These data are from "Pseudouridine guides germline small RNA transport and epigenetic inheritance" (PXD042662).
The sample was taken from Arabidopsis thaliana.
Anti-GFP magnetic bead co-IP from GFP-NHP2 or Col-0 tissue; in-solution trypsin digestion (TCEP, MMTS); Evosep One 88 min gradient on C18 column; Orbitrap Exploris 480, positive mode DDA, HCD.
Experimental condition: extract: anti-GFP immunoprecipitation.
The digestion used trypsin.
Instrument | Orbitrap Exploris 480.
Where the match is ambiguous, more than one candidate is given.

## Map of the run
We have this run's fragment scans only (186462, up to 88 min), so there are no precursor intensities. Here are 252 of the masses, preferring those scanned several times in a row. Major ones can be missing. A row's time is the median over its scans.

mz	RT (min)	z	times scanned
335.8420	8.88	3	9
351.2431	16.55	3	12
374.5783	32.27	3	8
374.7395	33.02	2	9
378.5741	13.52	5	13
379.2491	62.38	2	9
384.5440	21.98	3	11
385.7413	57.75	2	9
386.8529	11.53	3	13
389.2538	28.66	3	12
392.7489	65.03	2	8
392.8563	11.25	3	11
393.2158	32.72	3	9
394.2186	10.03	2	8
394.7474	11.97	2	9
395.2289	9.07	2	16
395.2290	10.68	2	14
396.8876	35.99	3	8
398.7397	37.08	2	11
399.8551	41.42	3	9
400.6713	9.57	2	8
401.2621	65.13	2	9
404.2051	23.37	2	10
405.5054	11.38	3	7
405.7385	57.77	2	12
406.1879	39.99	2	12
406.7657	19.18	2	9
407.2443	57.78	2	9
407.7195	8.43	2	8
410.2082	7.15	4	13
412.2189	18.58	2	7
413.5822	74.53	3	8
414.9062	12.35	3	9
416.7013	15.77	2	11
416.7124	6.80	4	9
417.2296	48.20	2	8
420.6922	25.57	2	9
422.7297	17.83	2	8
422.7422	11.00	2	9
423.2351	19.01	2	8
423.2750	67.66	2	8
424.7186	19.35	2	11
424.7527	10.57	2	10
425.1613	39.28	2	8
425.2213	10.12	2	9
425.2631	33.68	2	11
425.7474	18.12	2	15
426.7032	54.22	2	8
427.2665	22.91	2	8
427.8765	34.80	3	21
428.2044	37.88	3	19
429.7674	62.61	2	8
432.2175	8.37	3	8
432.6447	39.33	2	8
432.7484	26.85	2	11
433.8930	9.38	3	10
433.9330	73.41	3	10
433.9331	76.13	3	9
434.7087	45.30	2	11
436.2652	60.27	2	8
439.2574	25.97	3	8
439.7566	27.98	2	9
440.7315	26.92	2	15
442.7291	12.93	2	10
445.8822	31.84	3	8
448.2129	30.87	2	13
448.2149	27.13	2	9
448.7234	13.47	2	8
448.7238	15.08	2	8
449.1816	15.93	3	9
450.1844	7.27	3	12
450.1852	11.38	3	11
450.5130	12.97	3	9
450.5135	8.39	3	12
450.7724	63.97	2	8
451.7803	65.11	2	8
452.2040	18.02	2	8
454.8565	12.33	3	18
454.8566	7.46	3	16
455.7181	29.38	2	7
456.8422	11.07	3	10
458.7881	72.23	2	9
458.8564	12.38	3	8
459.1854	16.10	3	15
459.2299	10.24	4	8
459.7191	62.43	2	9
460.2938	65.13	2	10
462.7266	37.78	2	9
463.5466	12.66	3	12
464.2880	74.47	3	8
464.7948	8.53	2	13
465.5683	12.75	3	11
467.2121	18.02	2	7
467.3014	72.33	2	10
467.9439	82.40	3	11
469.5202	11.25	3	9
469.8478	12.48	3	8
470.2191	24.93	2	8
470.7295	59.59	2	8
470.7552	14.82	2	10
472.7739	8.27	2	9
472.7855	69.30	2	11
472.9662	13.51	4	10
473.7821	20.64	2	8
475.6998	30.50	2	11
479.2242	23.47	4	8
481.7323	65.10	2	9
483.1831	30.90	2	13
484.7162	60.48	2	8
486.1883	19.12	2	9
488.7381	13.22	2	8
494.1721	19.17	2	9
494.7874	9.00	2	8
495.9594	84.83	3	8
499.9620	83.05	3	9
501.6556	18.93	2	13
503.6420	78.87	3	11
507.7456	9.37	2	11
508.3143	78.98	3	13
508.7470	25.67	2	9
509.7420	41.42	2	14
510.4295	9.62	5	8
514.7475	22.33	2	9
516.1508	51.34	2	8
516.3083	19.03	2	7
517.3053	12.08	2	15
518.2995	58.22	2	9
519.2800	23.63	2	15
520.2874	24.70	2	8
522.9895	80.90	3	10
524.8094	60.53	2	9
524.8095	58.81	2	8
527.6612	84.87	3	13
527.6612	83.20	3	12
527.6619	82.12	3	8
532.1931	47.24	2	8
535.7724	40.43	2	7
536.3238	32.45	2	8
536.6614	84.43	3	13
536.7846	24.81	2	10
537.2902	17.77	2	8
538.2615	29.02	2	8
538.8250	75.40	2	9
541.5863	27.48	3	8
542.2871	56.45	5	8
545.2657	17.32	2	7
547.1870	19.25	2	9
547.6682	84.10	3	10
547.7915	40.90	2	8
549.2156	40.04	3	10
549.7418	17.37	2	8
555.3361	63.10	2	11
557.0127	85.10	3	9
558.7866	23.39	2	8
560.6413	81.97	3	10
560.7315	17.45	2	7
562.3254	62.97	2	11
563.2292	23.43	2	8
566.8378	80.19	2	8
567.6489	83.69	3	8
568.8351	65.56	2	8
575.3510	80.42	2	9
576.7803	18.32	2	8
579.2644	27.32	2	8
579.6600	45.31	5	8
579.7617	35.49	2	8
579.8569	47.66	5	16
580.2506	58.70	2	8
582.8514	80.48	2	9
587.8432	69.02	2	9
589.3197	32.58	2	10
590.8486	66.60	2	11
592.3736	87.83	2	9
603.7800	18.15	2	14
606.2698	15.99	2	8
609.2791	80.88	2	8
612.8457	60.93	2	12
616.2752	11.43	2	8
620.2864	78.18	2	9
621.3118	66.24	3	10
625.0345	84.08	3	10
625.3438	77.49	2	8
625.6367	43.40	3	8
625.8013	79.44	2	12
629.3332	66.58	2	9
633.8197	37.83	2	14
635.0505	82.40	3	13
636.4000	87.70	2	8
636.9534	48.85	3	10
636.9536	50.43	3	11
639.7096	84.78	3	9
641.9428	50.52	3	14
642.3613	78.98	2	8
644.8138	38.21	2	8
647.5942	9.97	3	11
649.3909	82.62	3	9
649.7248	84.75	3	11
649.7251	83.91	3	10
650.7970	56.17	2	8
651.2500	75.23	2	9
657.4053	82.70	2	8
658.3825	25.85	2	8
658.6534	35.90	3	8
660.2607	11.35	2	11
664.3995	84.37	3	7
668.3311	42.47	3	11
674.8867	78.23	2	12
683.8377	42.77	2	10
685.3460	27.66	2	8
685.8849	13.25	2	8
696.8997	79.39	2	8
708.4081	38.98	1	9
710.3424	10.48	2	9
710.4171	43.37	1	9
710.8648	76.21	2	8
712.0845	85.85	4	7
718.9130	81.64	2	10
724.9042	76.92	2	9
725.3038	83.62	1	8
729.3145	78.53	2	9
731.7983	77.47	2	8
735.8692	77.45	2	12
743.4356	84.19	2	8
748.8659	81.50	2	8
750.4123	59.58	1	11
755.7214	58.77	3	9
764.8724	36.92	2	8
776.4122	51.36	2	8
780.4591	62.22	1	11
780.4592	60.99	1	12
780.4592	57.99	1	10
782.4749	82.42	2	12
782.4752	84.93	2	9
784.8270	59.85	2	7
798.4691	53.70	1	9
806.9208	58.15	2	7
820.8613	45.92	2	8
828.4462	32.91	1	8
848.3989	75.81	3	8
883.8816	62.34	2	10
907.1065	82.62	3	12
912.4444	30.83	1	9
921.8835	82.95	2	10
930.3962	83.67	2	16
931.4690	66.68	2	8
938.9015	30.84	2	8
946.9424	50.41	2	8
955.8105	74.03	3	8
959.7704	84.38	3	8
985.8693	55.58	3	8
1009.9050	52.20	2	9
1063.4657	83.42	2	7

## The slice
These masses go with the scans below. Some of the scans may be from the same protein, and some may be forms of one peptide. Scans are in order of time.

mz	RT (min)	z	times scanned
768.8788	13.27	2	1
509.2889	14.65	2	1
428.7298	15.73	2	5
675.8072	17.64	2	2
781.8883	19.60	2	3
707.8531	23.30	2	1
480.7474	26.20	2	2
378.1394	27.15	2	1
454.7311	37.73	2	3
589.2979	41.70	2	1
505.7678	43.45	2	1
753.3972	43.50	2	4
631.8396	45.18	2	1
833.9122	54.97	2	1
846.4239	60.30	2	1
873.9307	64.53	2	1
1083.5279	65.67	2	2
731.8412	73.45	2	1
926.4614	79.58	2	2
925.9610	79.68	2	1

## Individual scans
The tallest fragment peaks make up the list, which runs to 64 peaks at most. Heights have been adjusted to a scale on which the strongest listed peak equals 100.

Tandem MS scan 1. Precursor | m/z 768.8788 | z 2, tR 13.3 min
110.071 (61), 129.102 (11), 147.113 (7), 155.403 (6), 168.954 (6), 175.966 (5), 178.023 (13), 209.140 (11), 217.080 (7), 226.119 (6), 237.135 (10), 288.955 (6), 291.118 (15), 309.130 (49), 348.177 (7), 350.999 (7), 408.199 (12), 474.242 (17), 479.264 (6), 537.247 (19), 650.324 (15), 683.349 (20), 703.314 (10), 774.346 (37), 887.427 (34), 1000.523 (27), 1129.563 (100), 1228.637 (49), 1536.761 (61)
Explained peaks:
y4+: 474.242
y6+ +ND: 703.314
y7+ +A: 774.346
y8+ +I: 887.427
y9+ +I: 1000.523
y10+ +E: 1129.563
y11+ +V: 1228.637
y12++ +H: 683.349
b3+ +NGH: 309.130
b4+ +V: 408.199
b5+ +E: 537.247
b6+ +I: 650.324
b3-H2O+: 291.118
precursor+: 1536.761
internal-HV-CO: 209.140
internal-HV: 237.135
internal-HVEI: 479.264
Imm-H: 110.071
Matches:
* NGHVEIIANDQGNR [0.99]

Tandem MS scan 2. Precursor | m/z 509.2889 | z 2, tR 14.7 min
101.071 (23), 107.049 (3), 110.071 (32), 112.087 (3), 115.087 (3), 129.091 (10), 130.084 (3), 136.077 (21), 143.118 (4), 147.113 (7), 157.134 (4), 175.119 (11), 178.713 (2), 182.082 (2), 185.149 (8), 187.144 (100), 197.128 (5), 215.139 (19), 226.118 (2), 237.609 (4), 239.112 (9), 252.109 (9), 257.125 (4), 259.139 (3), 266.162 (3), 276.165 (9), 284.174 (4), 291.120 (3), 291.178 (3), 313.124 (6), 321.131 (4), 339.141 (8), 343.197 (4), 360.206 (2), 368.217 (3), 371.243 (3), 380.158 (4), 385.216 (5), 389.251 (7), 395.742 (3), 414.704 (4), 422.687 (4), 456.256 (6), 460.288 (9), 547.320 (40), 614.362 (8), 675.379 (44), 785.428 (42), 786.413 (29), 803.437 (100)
Explained peaks:
y1+ +R: 175.119
y2+ +T: 276.165
y3+ +L: 389.251
y4+ +A: 460.288
y5+ +S: 547.320
y6+ +Q: 675.379
y7+ +Q: 803.437
b2+ +TI: 215.139
b3+ +Q: 343.197
y2-NH3+: 259.139
y3-H2O+: 371.243
y7-H2O+: 785.428
y7-NH3+: 786.413
b2-H2O+: 197.128
a2+: 187.144
internal-QQ: 257.125
Imm-Q: 101.071
Imm-R-NH3: 112.087
Matches:
* TIQQSALTR [0.99]

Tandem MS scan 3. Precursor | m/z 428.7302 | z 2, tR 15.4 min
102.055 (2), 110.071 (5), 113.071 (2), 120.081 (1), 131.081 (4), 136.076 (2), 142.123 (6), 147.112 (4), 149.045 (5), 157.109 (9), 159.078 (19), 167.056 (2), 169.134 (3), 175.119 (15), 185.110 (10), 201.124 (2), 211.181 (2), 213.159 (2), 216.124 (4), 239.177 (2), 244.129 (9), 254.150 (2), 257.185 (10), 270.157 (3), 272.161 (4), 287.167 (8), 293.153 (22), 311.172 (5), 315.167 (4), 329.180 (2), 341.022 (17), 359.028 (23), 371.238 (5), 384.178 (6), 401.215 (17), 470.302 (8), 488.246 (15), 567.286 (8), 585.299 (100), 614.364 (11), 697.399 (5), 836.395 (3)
Explained peaks:
y1+ +R: 175.119
y3+ +PE: 401.215
y4+ +S: 488.246
y5+ +P: 585.299
y5++: 293.153
b2+ +TG: 159.078
b3+ +L: 272.161
y1-H2O+: 157.109
y5-H2O+: 567.286
b3-H2O+: 254.150
a2+: 131.081
Imm-E: 102.055
Matches:
* TGLPSPER [0.99]

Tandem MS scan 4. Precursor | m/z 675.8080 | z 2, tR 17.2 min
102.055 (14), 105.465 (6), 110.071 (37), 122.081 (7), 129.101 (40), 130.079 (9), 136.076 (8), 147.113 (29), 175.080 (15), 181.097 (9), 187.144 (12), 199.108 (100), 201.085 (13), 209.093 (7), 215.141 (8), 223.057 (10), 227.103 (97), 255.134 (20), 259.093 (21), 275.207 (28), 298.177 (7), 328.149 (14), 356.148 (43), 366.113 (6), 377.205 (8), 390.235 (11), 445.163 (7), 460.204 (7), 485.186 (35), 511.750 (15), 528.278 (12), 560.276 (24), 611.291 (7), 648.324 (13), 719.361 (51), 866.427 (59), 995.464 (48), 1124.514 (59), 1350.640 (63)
Explained peaks:
y1+ +K: 147.113
y2+ +K: 275.207
y3+ +D: 390.235
y5+ +EE: 648.324
y6+ +A: 719.361
y7+ +F: 866.427
y8+ +E: 995.464
y9+ +E: 1124.514
b2+ +[+26.0157]-EA: 227.103
b3+ +E: 356.148
b4+ +E: 485.186
y1-H2O+: 129.101
b2-H2O+: 209.093
a2+: 199.108
a3+: 328.149
internal-AE: 201.085
internal-EE: 259.093
Imm-E: 102.055
Matches:
* [+26.0157]-EAEEFAEEDKK [0.90]

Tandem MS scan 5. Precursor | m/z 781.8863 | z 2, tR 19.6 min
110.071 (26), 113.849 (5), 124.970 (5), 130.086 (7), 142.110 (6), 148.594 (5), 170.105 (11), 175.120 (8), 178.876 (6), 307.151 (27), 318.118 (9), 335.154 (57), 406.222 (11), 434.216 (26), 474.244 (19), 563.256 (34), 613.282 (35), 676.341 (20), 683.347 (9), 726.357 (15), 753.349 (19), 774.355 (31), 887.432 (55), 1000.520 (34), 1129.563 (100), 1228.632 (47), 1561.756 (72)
Against scan 1, this peptide measures about 26.02 Da heavier. The peaks in common include that scan's y4+, y7+, y8+, y9+, y10+, y11+ and y12++. Shifted by that mass: scan 1's b4+ to 434.216, b5+ to 563.256, b6+ to 676.341.
Explained peaks:
y1+ +R: 175.120
y4+ +QGN: 474.244
y7+ +AND: 774.355
y8+ +I: 887.432
y9+ +I: 1000.520
y10+ +E: 1129.563
y11+ +V: 1228.632
y12++ +H: 683.347
b4+: 434.216
b5+ +E: 563.256
b6+ +I: 676.341
b3-NH3+: 318.118
a3+: 307.151
a4+: 406.222
Imm-H: 110.071
Matches:
* [+26.0157]-NGHVEIIANDQGNR [0.85]
* another sequence or form [0.15]

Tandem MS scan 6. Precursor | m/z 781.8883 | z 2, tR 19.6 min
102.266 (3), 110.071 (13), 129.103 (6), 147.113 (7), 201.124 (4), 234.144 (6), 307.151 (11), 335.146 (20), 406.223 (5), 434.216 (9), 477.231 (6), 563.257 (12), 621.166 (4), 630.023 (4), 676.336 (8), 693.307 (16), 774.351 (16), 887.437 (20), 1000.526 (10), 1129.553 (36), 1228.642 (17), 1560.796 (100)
Explained peaks:
y7+: 774.351
y8+ +I: 887.437
y9+ +I: 1000.526
y10+ +E: 1129.553
y11+ +V: 1228.642
b3+ +[+26.0157]-NGH: 335.146
b4+ +V: 434.216
b5+ +E: 563.257
b6+ +I: 676.336
a3+: 307.151
a4+: 406.223
Imm-H: 110.071
Matches:
* [+26.0157]-NGHVEIIANDQGNR [0.35]
* another sequence or form [0.65]

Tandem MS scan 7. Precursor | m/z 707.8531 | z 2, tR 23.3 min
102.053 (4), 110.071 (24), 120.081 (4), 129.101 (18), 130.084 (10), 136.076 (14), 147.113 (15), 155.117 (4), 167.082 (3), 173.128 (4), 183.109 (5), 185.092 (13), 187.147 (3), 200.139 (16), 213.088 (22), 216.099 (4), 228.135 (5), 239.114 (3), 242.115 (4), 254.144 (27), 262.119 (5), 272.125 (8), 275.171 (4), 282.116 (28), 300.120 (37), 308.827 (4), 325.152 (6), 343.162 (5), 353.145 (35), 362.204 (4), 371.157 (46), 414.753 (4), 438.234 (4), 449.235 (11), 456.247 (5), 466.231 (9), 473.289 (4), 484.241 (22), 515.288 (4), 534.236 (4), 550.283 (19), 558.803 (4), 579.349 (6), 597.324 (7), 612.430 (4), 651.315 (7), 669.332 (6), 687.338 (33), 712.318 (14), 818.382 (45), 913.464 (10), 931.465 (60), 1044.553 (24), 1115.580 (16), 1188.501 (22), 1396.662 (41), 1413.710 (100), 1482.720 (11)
Explained peaks:
y1+ +K: 147.113
y2+ +Q: 275.171
y3+ +S: 362.204
y4+ +S: 449.235
y5+ +T: 550.283
y6+ +H: 687.338
y7+ +M: 818.382
y8+ +L: 931.465
y8++: 466.231
y9+ +I: 1044.553
y10+ +A: 1115.580
b2+ +[+26.0157]-EG: 213.088
b3+ +S: 300.120
b4+ +A: 371.157
b5+ +I: 484.241
b6+ +L: 597.324
y1-H2O+: 129.101
y1-NH3+: 130.084
y6-H2O+: 669.332
y8-H2O+: 913.464
b4-H2O+: 353.145
a2+: 185.092
a3+: 272.125
a4+: 343.162
a5+: 456.247
internal-SQ: 216.099
internal-HT: 239.114
Imm-H: 110.071
Matches:
* [+26.0157]-EGSAILMHTSSQK [0.90]

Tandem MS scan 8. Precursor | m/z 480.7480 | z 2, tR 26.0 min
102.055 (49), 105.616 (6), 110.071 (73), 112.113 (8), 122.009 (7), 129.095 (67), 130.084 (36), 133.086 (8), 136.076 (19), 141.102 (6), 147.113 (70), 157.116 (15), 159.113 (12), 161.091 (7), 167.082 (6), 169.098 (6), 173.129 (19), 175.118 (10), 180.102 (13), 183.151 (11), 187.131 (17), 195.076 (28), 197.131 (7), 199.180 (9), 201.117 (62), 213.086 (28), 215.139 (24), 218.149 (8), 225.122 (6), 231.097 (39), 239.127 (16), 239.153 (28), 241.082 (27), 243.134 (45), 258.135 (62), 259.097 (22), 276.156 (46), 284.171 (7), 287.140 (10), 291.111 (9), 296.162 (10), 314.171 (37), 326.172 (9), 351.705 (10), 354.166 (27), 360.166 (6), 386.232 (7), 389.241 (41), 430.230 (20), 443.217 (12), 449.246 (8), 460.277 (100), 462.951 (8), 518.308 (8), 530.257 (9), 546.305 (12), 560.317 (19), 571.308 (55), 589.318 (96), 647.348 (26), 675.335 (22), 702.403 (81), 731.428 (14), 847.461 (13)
Explained peaks:
y1+ +K: 147.113
y2+ +E: 276.156
y3+ +L: 389.241
y4+ +A: 460.277
y5+ +E: 589.318
y6+ +L: 702.403
y6++: 351.705
y1-NH3+: 130.084
y5-H2O+: 571.308
b2-H2O+: 241.082
b3-H2O+: 354.166
a1+: 102.055
a2+: 231.097
internal-EL-CO: 215.139
internal-EL-H2O: 225.122
internal-EL: 243.134
internal-LEA-H2O: 296.162
internal-LEA: 314.171
Matches:
* EELEALEK [0.99]

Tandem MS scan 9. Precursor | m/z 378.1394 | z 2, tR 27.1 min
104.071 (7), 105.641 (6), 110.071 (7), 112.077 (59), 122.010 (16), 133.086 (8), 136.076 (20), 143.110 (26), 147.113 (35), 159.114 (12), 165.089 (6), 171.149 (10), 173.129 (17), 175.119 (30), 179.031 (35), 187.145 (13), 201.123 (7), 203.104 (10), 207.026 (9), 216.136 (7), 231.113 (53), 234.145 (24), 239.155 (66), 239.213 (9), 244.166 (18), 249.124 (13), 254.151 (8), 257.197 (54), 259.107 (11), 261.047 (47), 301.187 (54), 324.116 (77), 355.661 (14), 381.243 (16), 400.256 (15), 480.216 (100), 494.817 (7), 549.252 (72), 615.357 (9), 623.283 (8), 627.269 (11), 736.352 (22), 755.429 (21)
Explained peaks:
y1+ +K: 147.113
y2+ +P: 244.166
y3+ +G: 301.187
y4+ +V: 400.256
y5+ +C[+45.9877]: 549.252
b2+ +GC[+45.9877]: 207.026
a2+: 179.031
internal-VGP: 254.151
Matches:
* GC[+45.9877]C[+45.9877]VGPK [0.99]

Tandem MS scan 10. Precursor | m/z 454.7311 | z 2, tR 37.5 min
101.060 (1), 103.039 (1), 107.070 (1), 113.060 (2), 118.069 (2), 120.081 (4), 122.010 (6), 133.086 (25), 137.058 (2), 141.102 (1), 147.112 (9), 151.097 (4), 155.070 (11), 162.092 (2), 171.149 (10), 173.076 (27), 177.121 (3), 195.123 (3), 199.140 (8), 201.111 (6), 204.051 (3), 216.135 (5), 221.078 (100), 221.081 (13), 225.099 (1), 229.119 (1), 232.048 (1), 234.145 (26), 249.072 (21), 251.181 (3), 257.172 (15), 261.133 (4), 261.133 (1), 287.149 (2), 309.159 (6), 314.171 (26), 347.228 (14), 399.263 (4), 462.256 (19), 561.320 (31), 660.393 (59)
Explained peaks:
y1+ +K: 147.112
y2+ +S: 234.145
y3+ +I: 347.228
y4+ +D: 462.256
y5+ +V: 561.320
y6+ +V: 660.393
b2+ +C[+45.9877]V: 249.072
y2-H2O+: 216.135
a1+: 122.010
a2+: 221.078
internal-DI: 229.119
internal-VVD: 314.171
Matches:
* C[+45.9877]VVVDISK [0.99]

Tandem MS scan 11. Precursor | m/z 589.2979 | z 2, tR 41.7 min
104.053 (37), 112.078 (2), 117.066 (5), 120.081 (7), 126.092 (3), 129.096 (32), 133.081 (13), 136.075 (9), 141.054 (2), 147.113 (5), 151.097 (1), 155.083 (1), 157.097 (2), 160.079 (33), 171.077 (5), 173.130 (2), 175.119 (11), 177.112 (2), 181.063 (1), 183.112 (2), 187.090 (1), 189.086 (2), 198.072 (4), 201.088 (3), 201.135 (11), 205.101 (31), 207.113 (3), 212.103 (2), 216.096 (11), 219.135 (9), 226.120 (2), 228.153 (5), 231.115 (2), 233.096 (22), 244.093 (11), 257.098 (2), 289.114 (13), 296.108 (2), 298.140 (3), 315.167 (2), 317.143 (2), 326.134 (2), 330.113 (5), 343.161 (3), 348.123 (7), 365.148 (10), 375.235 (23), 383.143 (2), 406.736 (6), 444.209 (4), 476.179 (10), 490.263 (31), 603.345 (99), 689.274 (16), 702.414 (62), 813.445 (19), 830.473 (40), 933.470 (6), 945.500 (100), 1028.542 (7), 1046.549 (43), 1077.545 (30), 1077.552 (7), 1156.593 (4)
Explained peaks:
y1+ +R: 175.119
y3+ +SI: 375.235
y4+ +D: 490.263
y5+ +L: 603.345
y6+ +V: 702.414
y7+ +Q: 830.473
y8+ +D: 945.500
y9+ +T: 1046.549
b2+ +MT: 233.096
b3+ +D: 348.123
b4+ +Q: 476.179
y7-NH3+: 813.445
y7-H2O++: 406.736
y9-H2O+: 1028.542
b3-H2O+: 330.113
a2+: 205.101
internal-DQ-CO: 216.096
internal-DQ: 244.093
internal-DQV: 343.161
internal-TDQV: 444.209
Imm-M: 104.053
Matches:
* MTDQVLDSIR [0.99]

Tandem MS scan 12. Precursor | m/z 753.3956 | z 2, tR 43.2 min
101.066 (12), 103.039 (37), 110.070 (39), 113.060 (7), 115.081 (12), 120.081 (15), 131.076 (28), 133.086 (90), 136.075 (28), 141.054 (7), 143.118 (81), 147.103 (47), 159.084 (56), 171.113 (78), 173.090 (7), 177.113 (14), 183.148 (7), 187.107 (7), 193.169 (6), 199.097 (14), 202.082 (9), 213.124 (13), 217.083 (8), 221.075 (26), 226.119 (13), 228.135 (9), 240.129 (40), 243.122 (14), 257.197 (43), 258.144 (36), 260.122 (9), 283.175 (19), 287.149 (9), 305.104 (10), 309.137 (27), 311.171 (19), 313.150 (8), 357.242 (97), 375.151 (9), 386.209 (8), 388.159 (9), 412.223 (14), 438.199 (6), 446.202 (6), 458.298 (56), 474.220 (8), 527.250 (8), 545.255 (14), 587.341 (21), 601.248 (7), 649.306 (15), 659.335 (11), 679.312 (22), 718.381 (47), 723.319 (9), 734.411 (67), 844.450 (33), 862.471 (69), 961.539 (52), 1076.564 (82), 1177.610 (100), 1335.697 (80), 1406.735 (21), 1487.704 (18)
Explained peaks:
y4+: 458.298
y5+ +E: 587.341
y6+ +F: 734.411
y7+ +Q: 862.471
y8+ +V: 961.539
y9+ +D: 1076.564
y10+ +T: 1177.610
y12+ +SA: 1335.697
y13+ +A: 1406.735
b2+ +VA: 171.113
b3+ +S: 258.144
b6+ +ATD: 545.255
y7-H2O+: 844.450
y12-H2O++: 659.335
b4-H2O+: 311.171
b5-H2O+: 412.223
b6-H2O+: 527.250
a2+: 143.118
internal-TD: 217.083
internal-VQ: 228.135
internal-SATD: 375.151
Imm-F: 120.081
Matches:
* VASATDVQFETPLK [0.99]

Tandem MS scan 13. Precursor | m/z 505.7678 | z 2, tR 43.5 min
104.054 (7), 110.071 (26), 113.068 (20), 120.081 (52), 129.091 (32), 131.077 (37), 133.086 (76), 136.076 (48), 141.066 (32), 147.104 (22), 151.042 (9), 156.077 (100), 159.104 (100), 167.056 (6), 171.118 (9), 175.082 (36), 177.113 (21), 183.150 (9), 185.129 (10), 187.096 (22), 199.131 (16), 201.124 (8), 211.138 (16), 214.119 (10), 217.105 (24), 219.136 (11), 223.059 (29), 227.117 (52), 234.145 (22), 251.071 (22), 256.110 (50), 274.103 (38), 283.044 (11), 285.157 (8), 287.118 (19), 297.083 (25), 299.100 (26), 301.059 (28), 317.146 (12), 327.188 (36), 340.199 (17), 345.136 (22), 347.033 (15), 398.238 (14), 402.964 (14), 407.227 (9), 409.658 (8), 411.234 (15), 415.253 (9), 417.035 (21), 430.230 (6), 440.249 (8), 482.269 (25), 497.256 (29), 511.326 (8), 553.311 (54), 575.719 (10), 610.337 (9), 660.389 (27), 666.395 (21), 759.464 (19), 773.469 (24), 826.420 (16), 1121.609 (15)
Explained peaks:
y1+ +H: 156.077
y2+ +A: 227.117
y3+ +L: 340.199
y4+ +A: 411.234
y5+ +A: 482.269
y6+ +A: 553.311
y7+ +L: 666.395
b3+ +GTD: 274.103
b4+ +A: 345.136
b2-H2O+: 141.066
a4+: 317.146
precursor-NH3++: 497.256
internal-AAA: 214.119
Imm-H: 110.071
Matches:
* GTDALAAALAH [0.99]

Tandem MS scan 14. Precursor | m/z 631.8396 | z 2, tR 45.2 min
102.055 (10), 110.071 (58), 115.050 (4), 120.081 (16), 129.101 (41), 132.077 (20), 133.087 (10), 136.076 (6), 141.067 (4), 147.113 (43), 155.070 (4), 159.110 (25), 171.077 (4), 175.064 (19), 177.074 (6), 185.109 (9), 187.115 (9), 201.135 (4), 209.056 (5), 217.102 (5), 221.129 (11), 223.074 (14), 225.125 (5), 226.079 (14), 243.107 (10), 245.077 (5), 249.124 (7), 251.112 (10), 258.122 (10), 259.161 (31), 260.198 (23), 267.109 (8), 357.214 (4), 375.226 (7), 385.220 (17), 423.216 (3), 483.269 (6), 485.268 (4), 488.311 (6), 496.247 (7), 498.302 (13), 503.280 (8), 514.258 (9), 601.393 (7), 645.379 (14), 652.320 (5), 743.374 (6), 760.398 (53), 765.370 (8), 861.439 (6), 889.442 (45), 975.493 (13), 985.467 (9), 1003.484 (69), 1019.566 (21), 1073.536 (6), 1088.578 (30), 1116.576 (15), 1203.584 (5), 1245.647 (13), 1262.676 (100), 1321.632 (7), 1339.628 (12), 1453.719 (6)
Explained peaks:
y1+ +K: 147.113
y2+ +L: 260.198
y4+ +EN: 503.280
y6+ +FD: 765.370
b3+ +RID: 385.220
b4+ +I: 498.302
b5+ +F: 645.379
b6+ +D: 760.398
b7+ +E: 889.442
b8+ +N: 1003.484
b9+ +L: 1116.576
y1-H2O+: 129.101
y3-NH3+: 357.214
y4-H2O+: 485.268
y7-NH3+: 861.439
y8-H2O+: 975.493
y9-H2O+: 1088.578
b6-NH3+: 743.374
b8-H2O+: 985.467
precursor+: 1262.676
internal-DE: 245.077
Imm-E: 102.055
Imm-F: 120.081
Matches:
* RIDIFDENLK [0.99]

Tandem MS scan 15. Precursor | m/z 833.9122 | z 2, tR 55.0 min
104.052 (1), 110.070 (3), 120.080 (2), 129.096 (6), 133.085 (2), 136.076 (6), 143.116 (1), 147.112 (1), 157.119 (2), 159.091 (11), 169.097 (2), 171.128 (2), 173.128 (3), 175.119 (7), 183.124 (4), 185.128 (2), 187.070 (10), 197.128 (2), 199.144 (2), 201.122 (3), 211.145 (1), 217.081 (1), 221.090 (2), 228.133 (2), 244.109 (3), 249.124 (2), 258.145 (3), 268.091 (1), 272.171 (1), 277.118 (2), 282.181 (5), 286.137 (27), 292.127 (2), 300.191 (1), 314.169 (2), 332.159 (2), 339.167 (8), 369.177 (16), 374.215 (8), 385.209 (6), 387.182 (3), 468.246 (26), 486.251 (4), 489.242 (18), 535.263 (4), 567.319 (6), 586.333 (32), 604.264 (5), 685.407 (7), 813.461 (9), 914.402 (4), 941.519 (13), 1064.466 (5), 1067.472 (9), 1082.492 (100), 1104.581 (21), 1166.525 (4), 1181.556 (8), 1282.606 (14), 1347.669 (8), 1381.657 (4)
Explained peaks:
y1+ +R: 175.119
y3+ +AQ: 374.215
y4+ +D: 489.242
y5+ +N[+0.9840]: 604.264
y7+ +YF: 914.402
y9+ +PA: 1082.492
y10+ +V: 1181.556
y11+ +T: 1282.606
y12+ +V: 1381.657
b2+ +DA: 187.070
b3+ +V: 286.137
b4+ +V: 385.209
b5+ +T: 486.251
y9-H2O+: 1064.466
b5-H2O+: 468.246
b6-H2O+: 567.319
a3+: 258.145
internal-PA: 169.097
internal-VT-CO: 173.128
internal-VP: 197.128
internal-VV: 199.144
internal-VT: 201.122
internal-VVT-H2O: 282.181
internal-VVT: 300.191
internal-PAY: 332.159
Imm-F: 120.080
Imm-Y: 136.076
Matches:
* DAVVTVPAYFN[+0.9840]DAQR [0.90]

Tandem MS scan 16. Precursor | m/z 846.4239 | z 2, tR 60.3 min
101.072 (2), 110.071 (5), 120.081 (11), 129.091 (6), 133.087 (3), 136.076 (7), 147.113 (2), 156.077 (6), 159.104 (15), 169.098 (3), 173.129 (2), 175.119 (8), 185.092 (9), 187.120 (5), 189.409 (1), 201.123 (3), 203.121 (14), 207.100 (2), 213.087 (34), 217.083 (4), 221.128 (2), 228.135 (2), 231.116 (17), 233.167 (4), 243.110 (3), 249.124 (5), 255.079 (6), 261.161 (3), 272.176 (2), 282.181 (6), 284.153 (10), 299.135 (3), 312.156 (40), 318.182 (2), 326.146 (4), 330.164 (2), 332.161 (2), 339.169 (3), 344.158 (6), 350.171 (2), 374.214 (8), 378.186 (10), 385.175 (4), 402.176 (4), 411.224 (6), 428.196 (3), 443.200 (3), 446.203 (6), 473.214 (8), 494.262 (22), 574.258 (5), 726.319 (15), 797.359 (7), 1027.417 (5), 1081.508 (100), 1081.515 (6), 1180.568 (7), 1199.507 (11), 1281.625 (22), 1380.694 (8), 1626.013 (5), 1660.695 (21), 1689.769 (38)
Explained peaks:
y1+ +R: 175.119
y3+ +AQ: 374.214
y9+: 1081.508
y10+ +V: 1180.568
y11+ +T: 1281.625
y12+ +V: 1380.694
b2+ +[+26.0157]-DA: 213.087
b3+ +V: 312.156
b4+ +V: 411.224
b5-H2O+: 494.262
a2+: 185.092
internal-PA: 169.098
internal-VT-CO: 173.129
internal-VT: 201.123
internal-PAY: 332.161
Imm-Q: 101.072
Imm-F: 120.081
Imm-Y: 136.076
Matches:
* [+26.0157]-DAVVTVPAYFNDAQR [0.85]
* another sequence or form [0.15]

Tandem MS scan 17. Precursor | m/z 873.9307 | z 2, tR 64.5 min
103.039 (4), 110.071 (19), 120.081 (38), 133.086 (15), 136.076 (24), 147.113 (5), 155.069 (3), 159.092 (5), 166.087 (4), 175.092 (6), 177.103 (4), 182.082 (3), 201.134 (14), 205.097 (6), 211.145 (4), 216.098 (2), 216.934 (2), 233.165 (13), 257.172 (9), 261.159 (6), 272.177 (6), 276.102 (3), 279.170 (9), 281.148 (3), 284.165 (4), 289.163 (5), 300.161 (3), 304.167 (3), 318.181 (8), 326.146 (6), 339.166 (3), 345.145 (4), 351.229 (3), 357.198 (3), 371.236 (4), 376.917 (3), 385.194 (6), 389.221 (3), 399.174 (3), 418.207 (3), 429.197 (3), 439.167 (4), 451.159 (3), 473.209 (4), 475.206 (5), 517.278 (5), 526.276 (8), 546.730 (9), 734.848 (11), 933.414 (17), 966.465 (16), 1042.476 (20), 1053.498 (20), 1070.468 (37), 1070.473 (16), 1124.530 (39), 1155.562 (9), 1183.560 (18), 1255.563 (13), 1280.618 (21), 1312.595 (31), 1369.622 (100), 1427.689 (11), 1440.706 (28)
Explained peaks:
y1+ +F: 166.087
y2+ +L: 279.170
b2+ +IF: 261.159
b3+ +Q: 389.221
b4+ +H: 526.276
b7+ +EYD: 933.414
b8+ +H: 1070.468
b9+ +L: 1183.560
b10+ +E: 1312.595
b11+ +G: 1369.622
b12++ +V: 734.848
a2+: 233.165
a8+: 1042.476
a9+: 1155.562
Imm-H: 110.071
Imm-F: 120.081
Imm-Y: 136.076
Matches:
* IFQHEYDHLEGVLF [0.99]

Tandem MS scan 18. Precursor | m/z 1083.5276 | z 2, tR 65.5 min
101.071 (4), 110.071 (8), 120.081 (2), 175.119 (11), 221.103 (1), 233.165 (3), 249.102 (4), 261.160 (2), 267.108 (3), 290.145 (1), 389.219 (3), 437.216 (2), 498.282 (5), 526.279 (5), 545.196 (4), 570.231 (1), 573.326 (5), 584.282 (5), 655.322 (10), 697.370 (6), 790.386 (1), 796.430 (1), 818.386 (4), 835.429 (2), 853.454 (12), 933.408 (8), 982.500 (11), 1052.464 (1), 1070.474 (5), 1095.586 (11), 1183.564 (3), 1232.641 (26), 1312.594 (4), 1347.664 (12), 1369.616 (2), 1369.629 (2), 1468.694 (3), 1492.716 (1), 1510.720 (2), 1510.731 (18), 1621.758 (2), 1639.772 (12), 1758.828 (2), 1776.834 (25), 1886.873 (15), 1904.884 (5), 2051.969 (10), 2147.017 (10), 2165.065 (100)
Explained peaks:
y1+ +R: 175.119
y2+ +D: 290.145
y3+ +F: 437.216
y4+ +F: 584.282
y5+ +L: 697.370
y6+ +V: 796.430
y7+ +G: 853.454
y8+ +E: 982.500
y9+ +L: 1095.586
y10+ +H: 1232.641
y11+ +D: 1347.664
y12+ +Y: 1510.731
y13+ +E: 1639.772
y14+ +H: 1776.834
y15+ +Q: 1904.884
y16+ +F: 2051.969
b2+ +IF: 261.160
b3+ +Q: 389.219
b4+ +H: 526.279
b5+ +E: 655.322
b6+ +Y: 818.386
b7+ +D: 933.408
b8+ +H: 1070.474
b9+ +L: 1183.564
b10+ +E: 1312.594
b11+ +G: 1369.616
b12+ +V: 1468.694
y12-H2O+: 1492.716
y13-H2O+: 1621.758
y14-H2O+: 1758.828
y15-H2O+: 1886.873
b8-H2O+: 1052.464
a2+: 233.165
a4+: 498.282
a6+: 790.386
internal-HE: 267.108
internal-HEYD: 545.196
Imm-Q: 101.071
Imm-H: 110.071
Imm-F: 120.081
Matches:
* IFQHEYDHLEGVLFFDR via the M+1 peak [0.99]

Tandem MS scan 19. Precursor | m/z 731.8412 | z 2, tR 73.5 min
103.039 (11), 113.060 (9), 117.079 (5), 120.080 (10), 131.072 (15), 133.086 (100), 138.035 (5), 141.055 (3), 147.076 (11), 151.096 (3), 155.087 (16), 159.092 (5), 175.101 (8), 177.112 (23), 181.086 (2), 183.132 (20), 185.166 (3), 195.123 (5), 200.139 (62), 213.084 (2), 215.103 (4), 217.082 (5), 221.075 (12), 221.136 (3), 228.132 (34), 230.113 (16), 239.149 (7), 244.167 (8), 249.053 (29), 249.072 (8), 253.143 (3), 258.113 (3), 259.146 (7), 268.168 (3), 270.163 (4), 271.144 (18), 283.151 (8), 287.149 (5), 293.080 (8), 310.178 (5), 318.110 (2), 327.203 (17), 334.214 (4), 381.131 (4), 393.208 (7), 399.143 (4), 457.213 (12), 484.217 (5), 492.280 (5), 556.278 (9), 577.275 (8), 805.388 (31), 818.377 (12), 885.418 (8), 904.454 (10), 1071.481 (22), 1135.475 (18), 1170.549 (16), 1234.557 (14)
Explained peaks:
y2+ +YK: 310.178
y3+ +M[+15.9949]: 457.213
y4+ +V: 556.278
y6+ +FD: 818.377
y9+ +DAM: 1135.475
y10+ +V: 1234.557
b2+ +NL: 228.132
b3+ +V: 327.203
y4-CH4SO+: 492.280
y7-CH4SO+: 885.418
y9-CH4SO+: 1071.481
y10-CH4SO+: 1170.549
a2+: 200.139
internal-DAM: 318.110
Imm-F: 120.080
Matches:
* NLVDAMFDVM[+15.9949]YK via the M+1 peak [0.99]

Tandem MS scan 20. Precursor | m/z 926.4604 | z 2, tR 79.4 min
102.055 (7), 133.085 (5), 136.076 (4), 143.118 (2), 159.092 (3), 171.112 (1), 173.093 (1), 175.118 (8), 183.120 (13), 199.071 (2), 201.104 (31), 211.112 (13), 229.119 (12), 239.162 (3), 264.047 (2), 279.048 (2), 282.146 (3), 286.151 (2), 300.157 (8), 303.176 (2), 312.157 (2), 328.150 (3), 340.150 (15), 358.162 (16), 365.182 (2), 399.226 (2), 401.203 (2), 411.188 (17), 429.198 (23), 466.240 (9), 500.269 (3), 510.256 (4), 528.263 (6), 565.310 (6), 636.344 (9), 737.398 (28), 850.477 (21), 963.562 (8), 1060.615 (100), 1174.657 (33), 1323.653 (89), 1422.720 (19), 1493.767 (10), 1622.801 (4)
Explained peaks:
y1+ +R: 175.118
y2+ +Q: 303.176
y3+ +Y: 466.240
y4+ +V: 565.310
y5+ +A: 636.344
y6+ +T: 737.398
y7+ +I: 850.477
y8+ +I: 963.562
y9+ +P: 1060.615
y10+ +N: 1174.657
y11+ +C[+45.9877]: 1323.653
y12+ +V: 1422.720
y13+ +A: 1493.767
y14+ +E: 1622.801
b2+ +EV: 229.119
b3+ +E: 358.162
b4+ +A: 429.198
b5+ +V: 528.263
y2-NH3+: 286.151
b3-H2O+: 340.150
b4-H2O+: 411.188
b5-H2O+: 510.256
a1+: 102.055
a4+: 401.203
a5+: 500.269
internal-AV-CO: 143.118
internal-AV: 171.112
internal-TA: 173.093
internal-C[+45.9877]N: 264.047
internal-VEA-H2O: 282.146
internal-VEA: 300.157
internal-VEAV: 399.226
Imm-Y: 136.076
Matches:
* EVEAVC[+45.9877]NPIITAVYQR via the M+1 peak [0.99]

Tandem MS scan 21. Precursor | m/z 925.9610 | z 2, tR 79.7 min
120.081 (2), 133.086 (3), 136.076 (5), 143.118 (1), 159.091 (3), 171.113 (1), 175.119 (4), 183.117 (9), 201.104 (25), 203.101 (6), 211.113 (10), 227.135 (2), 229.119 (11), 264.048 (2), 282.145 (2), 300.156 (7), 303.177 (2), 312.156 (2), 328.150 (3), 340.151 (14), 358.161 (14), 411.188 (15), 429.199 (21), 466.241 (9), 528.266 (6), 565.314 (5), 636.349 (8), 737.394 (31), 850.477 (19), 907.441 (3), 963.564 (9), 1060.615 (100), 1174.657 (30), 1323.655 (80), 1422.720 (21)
Explained peaks:
y1+ +R: 175.119
y2+ +Q: 303.177
y3+ +Y: 466.241
y4+ +V: 565.314
y5+ +A: 636.349
y6+ +T: 737.394
y7+ +I: 850.477
y8+ +I: 963.564
y9+ +P: 1060.615
y10+ +N: 1174.657
y11+ +C[+45.9877]: 1323.655
y12+ +V: 1422.720
b2+ +EV: 229.119
b3+ +E: 358.161
b4+ +A: 429.199
b5+ +V: 528.266
b3-H2O+: 340.151
b4-H2O+: 411.188
internal-AV-CO: 143.118
internal-AV: 171.113
internal-C[+45.9877]N: 264.048
internal-VEA-H2O: 282.145
internal-VEA: 300.156
Imm-Y: 136.076
Matches:
* EVEAVC[+45.9877]NPIITAVYQR [0.99]

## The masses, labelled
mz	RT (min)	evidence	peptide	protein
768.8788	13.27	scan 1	NGHVEIIANDQGNR	BIP2 (or a close relative)
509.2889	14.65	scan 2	TIQQSALTR	RH3
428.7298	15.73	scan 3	TGLPSPER	PDF1B
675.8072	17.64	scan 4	[+26.0157]-EAEEFAEEDKK	BIP2 (or a close relative)
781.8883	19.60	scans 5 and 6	[+26.0157]-NGHVEIIANDQGNR	BIP2 (or a close relative)
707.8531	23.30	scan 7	[+26.0157]-EGSAILMHTSSQK	RH3
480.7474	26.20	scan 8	EELEALEK	PDF1B
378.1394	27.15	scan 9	GC[+45.9877]C[+45.9877]VGPK	ARP1 (or a close relative)
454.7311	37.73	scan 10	C[+45.9877]VVVDISK	-
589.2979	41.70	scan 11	MTDQVLDSIR	PDF1B
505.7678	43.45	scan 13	GTDALAAALAH	RH3
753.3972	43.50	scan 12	VASATDVQFETPLK	PDF1B
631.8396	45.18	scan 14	RIDIFDENLK	PDF1B
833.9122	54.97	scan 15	DAVVTVPAYFN[+0.9840]DAQR	BIP2 (or a close relative)
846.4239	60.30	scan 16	[+26.0157]-DAVVTVPAYFNDAQR	BIP2 (or a close relative)
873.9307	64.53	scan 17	IFQHEYDHLEGVLF	PDF1B
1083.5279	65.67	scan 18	IFQHEYDHLEGVLFFDR via the M+1 peak	PDF1B
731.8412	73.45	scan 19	NLVDAMFDVM[+15.9949]YK via the M+1 peak	PDF1B
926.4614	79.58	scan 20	EVEAVC[+45.9877]NPIITAVYQR via the M+1 peak	BIP2 (or a close relative)
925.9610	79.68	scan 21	EVEAVC[+45.9877]NPIITAVYQR	BIP2 (or a close relative)

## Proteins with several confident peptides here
- Scans 1, 4, 5, 15, 16, 20 and 21: 4 peptides of Heat shock 70 kDa protein BIP2 (BIP2, Q39043). These scans cover residues 54-67, 173-187, 552-562 and 630-645 of its 668 residues. Each could also come from a close relative. Scan 6 may belong here too.
- Scans 2, 7 and 13: 3 peptides of DEAD-box ATP-dependent RNA helicase 3, chloroplastic (RH3, Q8L7S8). These scans cover residues 219-227, 447-459 and 519-529 of its 748 residues.
- Scans 3, 8, 11, 12, 14, 17, 18 and 19: 8 peptides of Peptide deformylase 1B, chloroplastic/mitochondrial (PDF1B, Q9FUZ2). These scans cover residues 69-82, 97-118, 210-244 and 250-257 of its 273 residues.